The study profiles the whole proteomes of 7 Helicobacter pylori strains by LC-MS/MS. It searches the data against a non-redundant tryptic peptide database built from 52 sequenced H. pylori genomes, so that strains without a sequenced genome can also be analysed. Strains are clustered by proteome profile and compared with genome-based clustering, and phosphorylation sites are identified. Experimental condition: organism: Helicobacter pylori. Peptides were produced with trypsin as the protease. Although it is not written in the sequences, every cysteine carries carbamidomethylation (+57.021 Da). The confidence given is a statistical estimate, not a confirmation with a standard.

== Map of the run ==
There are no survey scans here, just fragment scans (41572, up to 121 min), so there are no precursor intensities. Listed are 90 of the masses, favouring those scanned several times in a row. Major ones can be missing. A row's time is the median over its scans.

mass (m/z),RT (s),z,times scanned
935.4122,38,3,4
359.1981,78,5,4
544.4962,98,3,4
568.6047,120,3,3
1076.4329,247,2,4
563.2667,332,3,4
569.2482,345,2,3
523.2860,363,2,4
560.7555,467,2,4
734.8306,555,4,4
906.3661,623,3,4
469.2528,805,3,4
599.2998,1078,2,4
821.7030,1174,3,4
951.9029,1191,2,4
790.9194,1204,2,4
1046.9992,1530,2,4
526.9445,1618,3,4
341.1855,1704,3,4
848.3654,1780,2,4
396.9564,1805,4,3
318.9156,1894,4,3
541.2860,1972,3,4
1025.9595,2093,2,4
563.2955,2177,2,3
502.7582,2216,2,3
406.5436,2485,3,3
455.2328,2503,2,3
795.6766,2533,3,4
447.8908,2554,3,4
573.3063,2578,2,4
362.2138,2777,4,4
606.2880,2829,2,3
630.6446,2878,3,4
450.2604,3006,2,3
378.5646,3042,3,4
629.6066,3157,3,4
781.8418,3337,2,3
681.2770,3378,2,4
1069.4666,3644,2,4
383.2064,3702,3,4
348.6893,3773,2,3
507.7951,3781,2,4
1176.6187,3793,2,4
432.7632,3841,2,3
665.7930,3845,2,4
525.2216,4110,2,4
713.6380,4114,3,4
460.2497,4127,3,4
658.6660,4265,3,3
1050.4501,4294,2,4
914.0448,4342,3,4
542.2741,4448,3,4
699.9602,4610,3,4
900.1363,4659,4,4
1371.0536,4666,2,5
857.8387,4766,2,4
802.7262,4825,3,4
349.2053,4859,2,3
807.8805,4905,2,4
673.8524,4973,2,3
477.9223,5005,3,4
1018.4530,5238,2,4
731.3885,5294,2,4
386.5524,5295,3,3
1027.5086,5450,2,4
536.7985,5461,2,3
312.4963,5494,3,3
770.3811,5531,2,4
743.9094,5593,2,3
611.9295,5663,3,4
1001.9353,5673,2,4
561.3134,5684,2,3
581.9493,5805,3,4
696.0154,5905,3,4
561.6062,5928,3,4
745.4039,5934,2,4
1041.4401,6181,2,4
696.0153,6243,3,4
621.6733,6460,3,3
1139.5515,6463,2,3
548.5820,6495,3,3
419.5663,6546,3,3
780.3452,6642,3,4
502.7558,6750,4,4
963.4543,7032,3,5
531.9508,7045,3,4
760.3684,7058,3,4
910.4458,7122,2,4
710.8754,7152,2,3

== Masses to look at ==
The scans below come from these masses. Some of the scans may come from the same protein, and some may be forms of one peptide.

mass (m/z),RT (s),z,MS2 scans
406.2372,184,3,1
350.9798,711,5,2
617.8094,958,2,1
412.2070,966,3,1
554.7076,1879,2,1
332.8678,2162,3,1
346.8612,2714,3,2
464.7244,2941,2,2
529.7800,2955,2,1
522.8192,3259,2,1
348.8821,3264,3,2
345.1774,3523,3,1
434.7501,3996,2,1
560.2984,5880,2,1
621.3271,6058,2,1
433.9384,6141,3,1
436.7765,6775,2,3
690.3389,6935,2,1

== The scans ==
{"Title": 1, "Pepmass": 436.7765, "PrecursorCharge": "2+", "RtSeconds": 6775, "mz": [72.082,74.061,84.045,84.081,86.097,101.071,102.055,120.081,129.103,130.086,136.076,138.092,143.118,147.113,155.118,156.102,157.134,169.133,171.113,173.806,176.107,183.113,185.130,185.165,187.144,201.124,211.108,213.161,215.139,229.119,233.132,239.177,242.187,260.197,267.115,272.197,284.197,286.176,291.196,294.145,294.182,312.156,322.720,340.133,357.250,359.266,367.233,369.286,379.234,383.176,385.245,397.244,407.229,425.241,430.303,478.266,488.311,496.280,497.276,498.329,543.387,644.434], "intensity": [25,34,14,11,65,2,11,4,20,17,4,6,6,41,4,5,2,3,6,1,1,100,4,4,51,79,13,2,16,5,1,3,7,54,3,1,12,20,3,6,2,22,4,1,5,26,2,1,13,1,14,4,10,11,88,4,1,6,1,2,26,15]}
Peptide: LDTLVALK 65%
From: a variant or close relative of Exonuclease (HGK51_01825, A0ABD7CBT4), if the peptide is right
Matched peaks: 72.08 = imm(V) | 74.06 = imm(T) | 84.08 = imm(K-NH3) | 86.10 = imm(L/I) | 129.10 = y1-H2O | 130.09 = y1-NH3 | 143.12 = internal VA-CO | 147.11 = y1 | 157.13 = internal AL-CO | 171.11 = internal VA | 185.13 = internal AL | 185.17 = internal LV-CO | 187.14 = internal TL-CO | 201.12 = a2 | 211.11 = b2-H2O | 213.16 = internal LV | 215.14 = internal TL | 229.12 = b2 | 242.19 = y2-H2O | 260.20 = y2 | 272.20 = y5^2+ | 284.20 = internal LVA | 312.16 = b3-H2O | 322.72 = y6^2+ | 385.25 = internal TLVA | 425.24 = b4-H2O | 430.30 = y4 | 543.39 = y5 | 644.43 = y6

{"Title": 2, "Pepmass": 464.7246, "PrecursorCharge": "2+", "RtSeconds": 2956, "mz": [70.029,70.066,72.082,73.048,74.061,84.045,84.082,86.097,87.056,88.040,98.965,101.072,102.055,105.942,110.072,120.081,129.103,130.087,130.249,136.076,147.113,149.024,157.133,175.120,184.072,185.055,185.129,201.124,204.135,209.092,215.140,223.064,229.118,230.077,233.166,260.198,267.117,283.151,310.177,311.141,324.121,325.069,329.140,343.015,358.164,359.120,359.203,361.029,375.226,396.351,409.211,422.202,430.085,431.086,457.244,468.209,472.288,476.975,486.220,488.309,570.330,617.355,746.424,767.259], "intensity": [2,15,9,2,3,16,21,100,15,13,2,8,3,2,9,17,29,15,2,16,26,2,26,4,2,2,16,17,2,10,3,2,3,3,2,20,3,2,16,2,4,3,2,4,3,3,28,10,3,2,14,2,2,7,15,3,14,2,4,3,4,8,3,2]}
Peptide: NDEIFYK 95%
From: Diaminopimelate epimerase (dapF, A0A1A9H9B5)
Matched peaks: 84.05 = imm(E-H2O) | 84.08 = imm(K-NH3) | 86.10 = imm(L/I) | 87.06 = a1 | 88.04 = imm(D) | 102.06 = imm(E) | 120.08 = imm(F) | 129.10 = y1-H2O | 130.09 = y1-NH3 | 136.08 = imm(Y) | 147.11 = y1 | 230.08 = b2 | 310.18 = y2 | 358.16 = internal DEI | 359.12 = b3 | 457.24 = y3 | 570.33 = y4

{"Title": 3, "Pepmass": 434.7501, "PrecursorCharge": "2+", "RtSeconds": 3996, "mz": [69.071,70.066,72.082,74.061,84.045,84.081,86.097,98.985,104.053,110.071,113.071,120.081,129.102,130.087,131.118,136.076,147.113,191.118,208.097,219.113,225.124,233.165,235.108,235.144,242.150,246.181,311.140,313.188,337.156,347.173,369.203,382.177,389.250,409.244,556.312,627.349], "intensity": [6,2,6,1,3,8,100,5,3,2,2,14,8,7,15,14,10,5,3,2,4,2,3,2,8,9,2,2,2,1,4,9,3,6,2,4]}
Peptide: IQAFYVK 99%
From: Exonuclease (HGK51_01825, A0ABD7CBT4)
Matched peaks: 72.08 = imm(V) | 84.05 = imm(Q-NH3) | 84.08 = imm(K-NH3) | 86.10 = imm(L/I) | 120.08 = imm(F) | 129.10 = y1-H2O | 130.09 = y1-NH3 | 136.08 = imm(Y) | 147.11 = y1 | 191.12 = internal AF-CO | 219.11 = internal AF | 225.12 = b2-NH3 | 242.15 = b2 | 246.18 = y2 | 311.14 = internal FY | 313.19 = b3 | 347.17 = internal QAF | 382.18 = internal AFY | 409.24 = y3 | 556.31 = y4 | 627.35 = y5

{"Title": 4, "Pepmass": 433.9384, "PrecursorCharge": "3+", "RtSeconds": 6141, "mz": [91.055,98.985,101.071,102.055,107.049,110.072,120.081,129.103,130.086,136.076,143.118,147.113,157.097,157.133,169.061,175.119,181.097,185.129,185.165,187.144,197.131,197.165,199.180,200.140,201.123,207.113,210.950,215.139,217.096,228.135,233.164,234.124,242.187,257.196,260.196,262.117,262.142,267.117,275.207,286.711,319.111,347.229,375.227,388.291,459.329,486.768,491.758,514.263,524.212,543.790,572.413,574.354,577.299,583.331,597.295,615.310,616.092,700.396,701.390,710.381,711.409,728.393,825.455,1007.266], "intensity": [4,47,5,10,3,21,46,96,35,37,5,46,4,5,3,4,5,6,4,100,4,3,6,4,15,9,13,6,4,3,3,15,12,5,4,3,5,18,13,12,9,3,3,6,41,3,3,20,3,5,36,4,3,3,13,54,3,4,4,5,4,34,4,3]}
Peptide: ERLDTLIALKK 99%
From: Exonuclease (HGK51_01825, A0ABD7CBT4)
Matched peaks: 102.06 = a1 | 129.10 = y1-H2O | 130.09 = y1-NH3 | 147.11 = y1 | 257.20 = y2-H2O | 275.21 = y2 | 286.71 = y5^2+ | 388.29 = y3 | 459.33 = y4 | 514.26 = b4 | 572.41 = y5 | 597.30 = b5-H2O | 615.31 = b5 | 700.40 = a6 | 710.38 = b6-H2O | 728.39 = b6

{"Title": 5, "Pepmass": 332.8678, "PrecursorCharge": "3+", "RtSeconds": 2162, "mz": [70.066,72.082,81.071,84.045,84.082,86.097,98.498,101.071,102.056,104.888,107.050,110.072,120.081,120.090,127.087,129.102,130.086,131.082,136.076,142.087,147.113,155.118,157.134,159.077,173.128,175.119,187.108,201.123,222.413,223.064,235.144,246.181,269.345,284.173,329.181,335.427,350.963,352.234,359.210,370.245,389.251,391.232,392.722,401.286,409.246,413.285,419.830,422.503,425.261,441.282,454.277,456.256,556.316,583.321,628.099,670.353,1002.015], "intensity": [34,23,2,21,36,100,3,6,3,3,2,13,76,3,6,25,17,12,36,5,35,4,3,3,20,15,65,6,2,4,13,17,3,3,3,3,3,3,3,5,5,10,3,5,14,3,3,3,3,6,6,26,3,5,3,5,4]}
Relative to scan 3, this peptide measures about 128.10 Da heavier. Shared peaks include that scan's y1, y2, y3 and y4. Moved by the same mass: that scan's b2 to 370.25 (b3 here), b3 to 441.28 (b4 here).
Peptide: KIQAFYVK 99%
From: Exonuclease (HGK51_01825, A0ABD7CBT4)
Matched peaks: 72.08 = imm(V) | 84.05 = imm(Q-NH3) | 84.08 = imm(K-NH3) | 86.10 = imm(L/I) | 101.07 = imm(Q) | 120.08 = imm(F) | 129.10 = y1-H2O | 130.09 = y1-NH3 | 136.08 = imm(Y) | 147.11 = y1 | 246.18 = y2 | 352.23 = b3-H2O | 370.25 = b3 | 391.23 = y3-H2O | 409.25 = y3 | 413.29 = a4 | 441.28 = b4 | 556.32 = y4

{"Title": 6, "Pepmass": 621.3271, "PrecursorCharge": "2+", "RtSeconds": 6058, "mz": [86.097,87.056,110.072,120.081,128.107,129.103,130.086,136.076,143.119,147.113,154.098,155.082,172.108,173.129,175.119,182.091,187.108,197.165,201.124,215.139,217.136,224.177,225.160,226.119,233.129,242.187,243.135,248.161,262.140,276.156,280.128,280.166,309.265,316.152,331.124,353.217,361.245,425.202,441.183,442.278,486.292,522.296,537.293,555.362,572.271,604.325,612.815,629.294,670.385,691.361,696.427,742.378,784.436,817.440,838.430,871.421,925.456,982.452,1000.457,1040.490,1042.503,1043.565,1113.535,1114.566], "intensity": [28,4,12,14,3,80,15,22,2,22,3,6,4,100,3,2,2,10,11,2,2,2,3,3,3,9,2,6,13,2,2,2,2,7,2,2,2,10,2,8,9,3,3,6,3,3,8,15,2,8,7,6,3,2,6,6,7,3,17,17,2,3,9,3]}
Peptide: KLEELGFYDK 99%
From: Exonuclease (HGK51_01825, A0ABD7CBT4)
Matched peaks: 86.10 = imm(L/I) | 120.08 = imm(F) | 129.10 = y1-H2O | 130.09 = y1-NH3 | 136.08 = imm(Y) | 147.11 = y1 | 224.18 = b2-H2O | 225.16 = b2-NH3 | 242.19 = b2 | 262.14 = y2 | 353.22 = b3-H2O | 425.20 = y3 | 572.27 = y4 | 612.82 = precursor-NH3^2+ | 629.29 = y5 | 670.39 = b6 | 742.38 = y6 | 817.44 = b7 | 871.42 = y7 | 982.45 = y8-H2O | 1000.46 = y8 | 1113.54 = y9

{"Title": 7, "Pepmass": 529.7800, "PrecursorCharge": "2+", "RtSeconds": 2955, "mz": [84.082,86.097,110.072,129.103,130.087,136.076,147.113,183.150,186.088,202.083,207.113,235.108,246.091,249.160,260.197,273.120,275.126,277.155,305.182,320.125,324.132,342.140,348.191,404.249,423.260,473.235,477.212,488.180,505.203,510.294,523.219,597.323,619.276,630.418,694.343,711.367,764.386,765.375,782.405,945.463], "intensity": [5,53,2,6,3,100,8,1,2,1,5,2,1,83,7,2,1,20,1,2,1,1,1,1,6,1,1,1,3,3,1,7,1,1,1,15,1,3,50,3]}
Peptide: LYANSSYLK 99%
From: Exonuclease (HGK51_01825, A0ABD7CBT4)
Matched peaks: 84.08 = imm(K-NH3) | 86.10 = imm(L/I) | 129.10 = y1-H2O | 130.09 = y1-NH3 | 136.08 = imm(Y) | 147.11 = y1 | 186.09 = internal AN | 202.08 = internal NS | 207.11 = internal YA-CO | 235.11 = internal YA | 249.16 = a2 | 260.20 = y2 | 273.12 = internal ANS | 277.16 = b2 | 348.19 = b3 | 423.26 = y3 | 473.24 = y8^2+ | 510.29 = y4 | 597.32 = y5 | 619.28 = b6-NH3 | 694.34 = y6-NH3 | 711.37 = y6 | 765.38 = y7-NH3 | 782.41 = y7 | 945.46 = y8

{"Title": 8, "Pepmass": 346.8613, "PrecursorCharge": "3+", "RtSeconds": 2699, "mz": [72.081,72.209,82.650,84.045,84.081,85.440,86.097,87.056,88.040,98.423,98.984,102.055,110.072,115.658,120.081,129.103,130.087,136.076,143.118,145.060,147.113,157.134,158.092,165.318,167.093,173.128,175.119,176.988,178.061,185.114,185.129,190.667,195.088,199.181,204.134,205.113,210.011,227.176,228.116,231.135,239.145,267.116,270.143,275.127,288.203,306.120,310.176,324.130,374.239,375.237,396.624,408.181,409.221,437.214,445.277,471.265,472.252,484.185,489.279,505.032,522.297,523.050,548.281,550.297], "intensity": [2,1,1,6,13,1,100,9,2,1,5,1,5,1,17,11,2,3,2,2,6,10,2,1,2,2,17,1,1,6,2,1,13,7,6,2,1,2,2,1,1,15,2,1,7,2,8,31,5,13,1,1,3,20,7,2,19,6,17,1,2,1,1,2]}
Peptide: GHELLNSLR 99%
From: NADH dehydrogenase I subunit E (nuoE, A0A0B2DV79)
Matched peaks: 84.05 = imm(E-H2O) | 86.10 = imm(L/I) | 87.06 = imm(N) | 102.06 = imm(E) | 110.07 = imm(H) | 158.09 = y1-NH3 | 167.09 = a2 | 175.12 = y1 | 195.09 = b2 | 199.18 = internal LL-CO | 227.18 = internal LL | 288.20 = y2 | 306.12 = b3-H2O | 324.13 = b3 | 375.24 = y3 | 409.22 = a4 | 437.21 = b4 | 471.27 = y4-H2O | 472.25 = y4-NH3 | 489.28 = y4 | 550.30 = b5

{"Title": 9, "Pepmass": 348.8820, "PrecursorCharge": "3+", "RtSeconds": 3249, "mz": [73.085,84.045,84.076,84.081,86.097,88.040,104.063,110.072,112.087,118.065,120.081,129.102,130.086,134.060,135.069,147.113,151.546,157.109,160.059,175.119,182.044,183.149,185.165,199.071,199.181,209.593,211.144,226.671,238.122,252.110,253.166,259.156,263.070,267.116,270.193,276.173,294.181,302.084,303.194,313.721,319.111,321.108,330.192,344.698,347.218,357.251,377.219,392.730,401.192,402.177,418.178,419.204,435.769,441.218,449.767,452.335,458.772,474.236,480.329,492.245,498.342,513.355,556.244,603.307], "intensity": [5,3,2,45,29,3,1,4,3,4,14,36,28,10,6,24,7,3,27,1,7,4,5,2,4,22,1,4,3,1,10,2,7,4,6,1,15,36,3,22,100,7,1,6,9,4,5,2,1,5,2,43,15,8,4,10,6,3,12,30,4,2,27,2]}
Peptide: RFDLRPLK 98%
From: NADH dehydrogenase I subunit E (nuoE, A0A0B2DV79)
Matched peaks: 84.08 = imm(K-NH3) | 86.10 = imm(L/I) | 88.04 = imm(D) | 112.09 = imm(R-NH3) | 120.08 = imm(F) | 129.10 = y1-H2O | 130.09 = y1-NH3 | 147.11 = y1 | 313.72 = y5^2+ | 344.70 = b5^2+ | 357.25 = y3 | 401.19 = b3-H2O | 402.18 = b3-NH3 | 419.20 = b3 | 435.77 = y7-H2O^2+ | 449.77 = b7^2+ | 480.33 = internal LRPL | 513.36 = y4

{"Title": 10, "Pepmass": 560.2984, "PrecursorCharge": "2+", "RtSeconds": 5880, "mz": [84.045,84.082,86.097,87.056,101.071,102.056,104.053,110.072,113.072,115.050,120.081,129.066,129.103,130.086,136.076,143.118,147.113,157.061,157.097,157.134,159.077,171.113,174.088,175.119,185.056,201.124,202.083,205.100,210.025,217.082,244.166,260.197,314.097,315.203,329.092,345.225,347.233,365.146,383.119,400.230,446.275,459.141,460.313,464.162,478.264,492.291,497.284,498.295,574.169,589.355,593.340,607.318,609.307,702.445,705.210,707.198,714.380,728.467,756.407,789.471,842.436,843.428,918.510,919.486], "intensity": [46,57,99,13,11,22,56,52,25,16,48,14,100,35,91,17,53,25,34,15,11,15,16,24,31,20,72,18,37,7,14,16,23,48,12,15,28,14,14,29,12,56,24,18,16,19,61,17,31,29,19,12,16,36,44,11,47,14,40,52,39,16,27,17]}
Peptide: SNESLELSLK 99%
From: Diaminopimelate epimerase (dapF, A0A1A9H9B5)
Matched peaks: 84.05 = imm(E-H2O) | 84.08 = imm(K-NH3) | 86.10 = imm(L/I) | 87.06 = imm(N) | 102.06 = imm(E) | 129.10 = y1-H2O | 130.09 = y1-NH3 | 147.11 = y1 | 174.09 = a2 | 185.06 = b2-NH3 | 202.08 = b2 | 260.20 = y2 | 314.10 = b3-NH3 | 347.23 = y3 | 460.31 = y4 | 589.36 = y5 | 702.45 = y6 | 789.47 = y7 | 918.51 = y8

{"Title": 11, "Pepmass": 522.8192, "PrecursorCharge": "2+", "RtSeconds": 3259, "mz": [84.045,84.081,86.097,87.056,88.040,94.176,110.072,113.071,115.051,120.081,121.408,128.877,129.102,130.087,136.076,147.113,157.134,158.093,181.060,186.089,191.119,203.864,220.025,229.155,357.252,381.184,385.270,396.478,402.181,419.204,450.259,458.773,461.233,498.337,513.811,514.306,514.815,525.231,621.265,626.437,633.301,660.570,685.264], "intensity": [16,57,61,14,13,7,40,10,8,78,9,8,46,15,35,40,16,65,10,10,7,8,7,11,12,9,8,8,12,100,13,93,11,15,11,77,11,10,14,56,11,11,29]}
Same neutral mass as scan 9, at another charge and at about the same time. Recurring here: that scan's b3, y1 and y3.
Peptide: RFDLRPLK 70%
From: NADH dehydrogenase I subunit E (nuoE, A0A0B2DV79), if the peptide is right
Matched peaks: 84.08 = imm(K-NH3) | 86.10 = imm(L/I) | 88.04 = imm(D) | 120.08 = imm(F) | 129.10 = y1-H2O | 130.09 = y1-NH3 | 147.11 = y1 | 357.25 = y3 | 402.18 = b3-NH3 | 419.20 = b3 | 513.81 = precursor-H2O^2+ | 514.31 = precursor-NH3^2+ | 626.44 = y5

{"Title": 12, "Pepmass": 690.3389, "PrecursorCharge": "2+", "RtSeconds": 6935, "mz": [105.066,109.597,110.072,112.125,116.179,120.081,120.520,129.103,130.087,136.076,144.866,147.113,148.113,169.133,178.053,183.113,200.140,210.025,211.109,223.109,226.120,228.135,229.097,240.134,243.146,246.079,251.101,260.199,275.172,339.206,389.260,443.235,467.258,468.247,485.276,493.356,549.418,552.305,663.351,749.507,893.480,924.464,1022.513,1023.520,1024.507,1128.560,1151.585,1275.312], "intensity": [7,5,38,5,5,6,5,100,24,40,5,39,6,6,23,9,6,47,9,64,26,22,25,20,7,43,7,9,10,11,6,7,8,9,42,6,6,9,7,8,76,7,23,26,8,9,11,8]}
Peptide: NNNLNFAM[Oxidation]GLGAK 90%
From: Exonuclease (HGK51_01825, A0ABD7CBT4)
Matched peaks: 120.08 = imm(F) | 129.10 = y1-H2O | 130.09 = y1-NH3 | 147.11 = y1 | 200.14 = y2-H2O | 229.10 = b2 | 275.17 = y3 | 663.35 = y7 | 924.46 = y9 | 1151.59 = y11

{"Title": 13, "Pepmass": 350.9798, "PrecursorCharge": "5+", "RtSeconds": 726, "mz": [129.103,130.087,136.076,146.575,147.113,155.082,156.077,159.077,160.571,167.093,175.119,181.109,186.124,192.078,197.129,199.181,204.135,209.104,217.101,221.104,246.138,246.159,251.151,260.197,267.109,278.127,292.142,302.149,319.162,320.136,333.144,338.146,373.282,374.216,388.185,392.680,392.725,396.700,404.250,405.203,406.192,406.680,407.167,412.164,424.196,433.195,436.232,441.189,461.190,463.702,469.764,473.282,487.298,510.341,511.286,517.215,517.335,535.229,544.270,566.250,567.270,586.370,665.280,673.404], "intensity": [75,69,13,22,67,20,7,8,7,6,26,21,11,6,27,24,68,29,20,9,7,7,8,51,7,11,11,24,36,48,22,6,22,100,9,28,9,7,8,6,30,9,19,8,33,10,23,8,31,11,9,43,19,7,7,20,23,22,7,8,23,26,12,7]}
Peptide: EAHSQIM[Oxidation]HQYHLLK 98%
From: Exonuclease (HGK51_01825, A0ABD7CBT4)
Matched peaks: 129.10 = y1-H2O | 130.09 = y1-NH3 | 136.08 = imm(Y) | 147.11 = y1 | 160.57 = b3-H2O^2+ | 260.20 = y2 | 320.14 = b3-H2O | 338.15 = b3 | 373.28 = y3 | 392.73 = y6-NH3^2+ | 407.17 = b4-H2O | 424.20 = internal AHSQ | 469.76 = y7^2+ | 510.34 = y4 | 535.23 = b5-H2O | 566.25 = internal HQYH | 673.40 = y5

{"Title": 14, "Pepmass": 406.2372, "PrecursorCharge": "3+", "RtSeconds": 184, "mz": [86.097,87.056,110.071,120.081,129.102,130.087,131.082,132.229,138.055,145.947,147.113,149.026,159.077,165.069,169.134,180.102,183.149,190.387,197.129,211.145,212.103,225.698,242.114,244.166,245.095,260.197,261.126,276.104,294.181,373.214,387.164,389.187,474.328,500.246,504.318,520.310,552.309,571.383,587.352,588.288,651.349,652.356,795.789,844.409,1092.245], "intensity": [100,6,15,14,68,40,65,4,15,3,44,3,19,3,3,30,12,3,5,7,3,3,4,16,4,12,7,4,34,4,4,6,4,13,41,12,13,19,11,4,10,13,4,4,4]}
Peptide: IM[Oxidation]QEKPTILK 99%
From: a variant or close relative of Exonuclease (HGK51_01825, A0ABD7CBT4)
Matched peaks: 86.10 = imm(L/I) | 129.10 = y1-H2O | 130.09 = y1-NH3 | 147.11 = y1 | 197.13 = b2-CH4SO | 260.20 = y2 | 261.13 = b2 | 389.19 = b3 | 474.33 = y4 | 520.31 = y9-CH4SO^2+ | 552.31 = y9^2+ | 571.38 = y5

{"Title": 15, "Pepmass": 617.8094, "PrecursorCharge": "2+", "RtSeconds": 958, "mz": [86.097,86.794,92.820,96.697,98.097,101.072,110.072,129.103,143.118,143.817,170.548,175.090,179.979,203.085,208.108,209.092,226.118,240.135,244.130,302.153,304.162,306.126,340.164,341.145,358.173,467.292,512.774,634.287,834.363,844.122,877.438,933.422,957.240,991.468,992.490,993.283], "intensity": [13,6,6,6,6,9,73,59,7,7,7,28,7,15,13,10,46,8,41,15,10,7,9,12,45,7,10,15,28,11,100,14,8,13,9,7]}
Peptide: DKNPYALEER 80%
From: Exonuclease (HGK51_01825, A0ABD7CBT4), if the peptide is right
Matched peaks: 86.10 = imm(L/I) | 226.12 = b2-H2O | 244.13 = b2 | 304.16 = y2 | 340.16 = b3-H2O | 341.15 = b3-NH3 | 358.17 = b3 | 877.44 = y7

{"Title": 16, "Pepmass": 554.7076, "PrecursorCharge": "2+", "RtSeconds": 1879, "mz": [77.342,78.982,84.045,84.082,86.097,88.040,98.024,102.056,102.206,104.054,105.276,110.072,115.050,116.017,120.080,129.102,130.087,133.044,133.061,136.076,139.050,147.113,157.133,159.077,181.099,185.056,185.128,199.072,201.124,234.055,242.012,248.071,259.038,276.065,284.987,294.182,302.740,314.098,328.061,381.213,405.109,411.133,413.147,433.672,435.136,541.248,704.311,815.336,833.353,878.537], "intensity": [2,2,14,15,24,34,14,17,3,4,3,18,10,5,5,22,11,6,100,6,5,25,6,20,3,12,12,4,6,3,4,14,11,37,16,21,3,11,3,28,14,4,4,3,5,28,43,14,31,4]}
Peptide: DCEYCSFK 99%
From: Exonuclease (HGK51_01825, A0ABD7CBT4)
Matched peaks: 84.05 = imm(E-H2O) | 84.08 = imm(K-NH3) | 88.04 = a1 | 102.06 = imm(E) | 120.08 = imm(F) | 129.10 = y1-H2O | 130.09 = y1-NH3 | 133.04 = imm(C(cam)) | 136.08 = imm(Y) | 147.11 = y1 | 248.07 = a2 | 276.07 = b2 | 294.18 = y2 | 381.21 = y3 | 405.11 = b3 | 411.13 = internal YCS | 541.25 = y4 | 704.31 = y5 | 815.34 = y6-H2O | 833.35 = y6

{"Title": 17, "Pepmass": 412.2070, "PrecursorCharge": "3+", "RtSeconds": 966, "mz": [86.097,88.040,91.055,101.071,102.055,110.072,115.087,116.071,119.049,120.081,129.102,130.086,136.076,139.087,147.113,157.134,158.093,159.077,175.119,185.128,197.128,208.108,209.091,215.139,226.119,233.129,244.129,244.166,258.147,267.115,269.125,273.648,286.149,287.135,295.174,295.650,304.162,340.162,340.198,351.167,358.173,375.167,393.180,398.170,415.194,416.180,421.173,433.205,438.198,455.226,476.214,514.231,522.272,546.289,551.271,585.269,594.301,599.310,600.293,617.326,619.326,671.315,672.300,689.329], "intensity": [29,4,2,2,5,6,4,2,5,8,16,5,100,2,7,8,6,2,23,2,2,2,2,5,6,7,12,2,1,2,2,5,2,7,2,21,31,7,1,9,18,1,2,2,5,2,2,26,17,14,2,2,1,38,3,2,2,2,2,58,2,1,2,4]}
Peptide: DKNPYALEER 99%
From: Exonuclease (HGK51_01825, A0ABD7CBT4)
Matched peaks: 86.10 = imm(L/I) | 88.04 = a1 | 102.06 = imm(E) | 136.08 = imm(Y) | 157.13 = internal AL-CO | 158.09 = y1-NH3 | 175.12 = y1 | 185.13 = internal AL | 226.12 = b2-H2O | 244.13 = b2 | 273.65 = y4^2+ | 286.15 = y2-H2O | 287.14 = y2-NH3 | 304.16 = y2 | 340.16 = b3-H2O | 340.20 = internal KNP | 358.17 = b3 | 375.17 = internal NPY | 415.19 = y3-H2O | 416.18 = y3-NH3 | 433.21 = y3 | 438.20 = b4-NH3 | 455.23 = b4 | 546.29 = y4 | 599.31 = y5-H2O | 617.33 = y5 | 671.32 = b6-H2O | 672.30 = b6-NH3 | 689.33 = b6

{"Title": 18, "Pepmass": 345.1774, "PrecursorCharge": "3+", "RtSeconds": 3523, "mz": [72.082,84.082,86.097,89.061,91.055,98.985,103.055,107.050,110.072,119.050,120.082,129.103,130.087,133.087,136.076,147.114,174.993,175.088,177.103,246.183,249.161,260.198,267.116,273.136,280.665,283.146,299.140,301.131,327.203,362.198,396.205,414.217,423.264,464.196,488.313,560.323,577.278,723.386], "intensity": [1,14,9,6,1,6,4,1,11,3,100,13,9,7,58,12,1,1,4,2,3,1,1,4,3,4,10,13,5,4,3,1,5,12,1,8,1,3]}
Peptide: FYYHYIK 99%
From: Exonuclease (HGK51_01825, A0ABD7CBT4)
Matched peaks: 84.08 = imm(K-NH3) | 86.10 = imm(L/I) | 110.07 = imm(H) | 120.08 = imm(F) | 129.10 = y1-H2O | 130.09 = y1-NH3 | 136.08 = imm(Y) | 147.11 = y1 | 260.20 = y2 | 273.14 = internal YH-CO | 280.67 = y4^2+ | 283.15 = a2 | 301.13 = internal YH | 362.20 = y5^2+ | 414.22 = internal HYI | 423.26 = y3 | 464.20 = internal YYH | 560.32 = y4 | 577.28 = internal YHYI | 723.39 = y5

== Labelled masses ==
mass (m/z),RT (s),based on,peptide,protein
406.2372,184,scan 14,IM[Oxidation]QEKPTILK,a variant or close relative of Exonuclease (A0ABD7CBT4)
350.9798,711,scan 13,EAHSQIM[Oxidation]HQYHLLK,Exonuclease (A0ABD7CBT4)
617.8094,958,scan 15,DKNPYALEER (uncertain),"Exonuclease (A0ABD7CBT4), if the peptide is right"
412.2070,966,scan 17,DKNPYALEER,Exonuclease (A0ABD7CBT4)
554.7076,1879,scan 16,DCEYCSFK,Exonuclease (A0ABD7CBT4)
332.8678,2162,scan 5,KIQAFYVK,Exonuclease (A0ABD7CBT4)
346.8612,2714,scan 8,GHELLNSLR,nuoE
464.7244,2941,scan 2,NDEIFYK,dapF
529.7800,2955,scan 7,LYANSSYLK,Exonuclease (A0ABD7CBT4)
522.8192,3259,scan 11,RFDLRPLK (uncertain),"nuoE, if the peptide is right"
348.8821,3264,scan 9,RFDLRPLK,nuoE
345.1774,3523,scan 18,FYYHYIK,Exonuclease (A0ABD7CBT4)
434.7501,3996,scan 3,IQAFYVK,Exonuclease (A0ABD7CBT4)
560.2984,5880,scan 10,SNESLELSLK,dapF
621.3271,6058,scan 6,KLEELGFYDK,Exonuclease (A0ABD7CBT4)
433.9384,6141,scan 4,ERLDTLIALKK,Exonuclease (A0ABD7CBT4)
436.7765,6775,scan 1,LDTLVALK (uncertain),"a variant or close relative of Exonuclease (A0ABD7CBT4), if the peptide is right"
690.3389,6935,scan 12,NNNLNFAM[Oxidation]GLGAK,Exonuclease (A0ABD7CBT4)

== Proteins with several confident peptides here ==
- Scans 2 and 10: 2 peptides of Diaminopimelate epimerase (dapF, A0A1A9H9B5). These scans cover residues 236-252 of its 273 residues.
- Scans 3, 4, 5, 6, 7, 12, 13, 14, 16, 17 and 18: 11 peptides of Exonuclease (HGK51_01825, A0ABD7CBT4) or of its close relatives. Scans 1 and 15 may belong here too.
- Scans 8 and 9: 2 peptides of NADH dehydrogenase I subunit E (nuoE, A0A0B2DV79). These scans cover residues 3-10 and 54-62 of its 76 residues. Scan 11 may belong here too.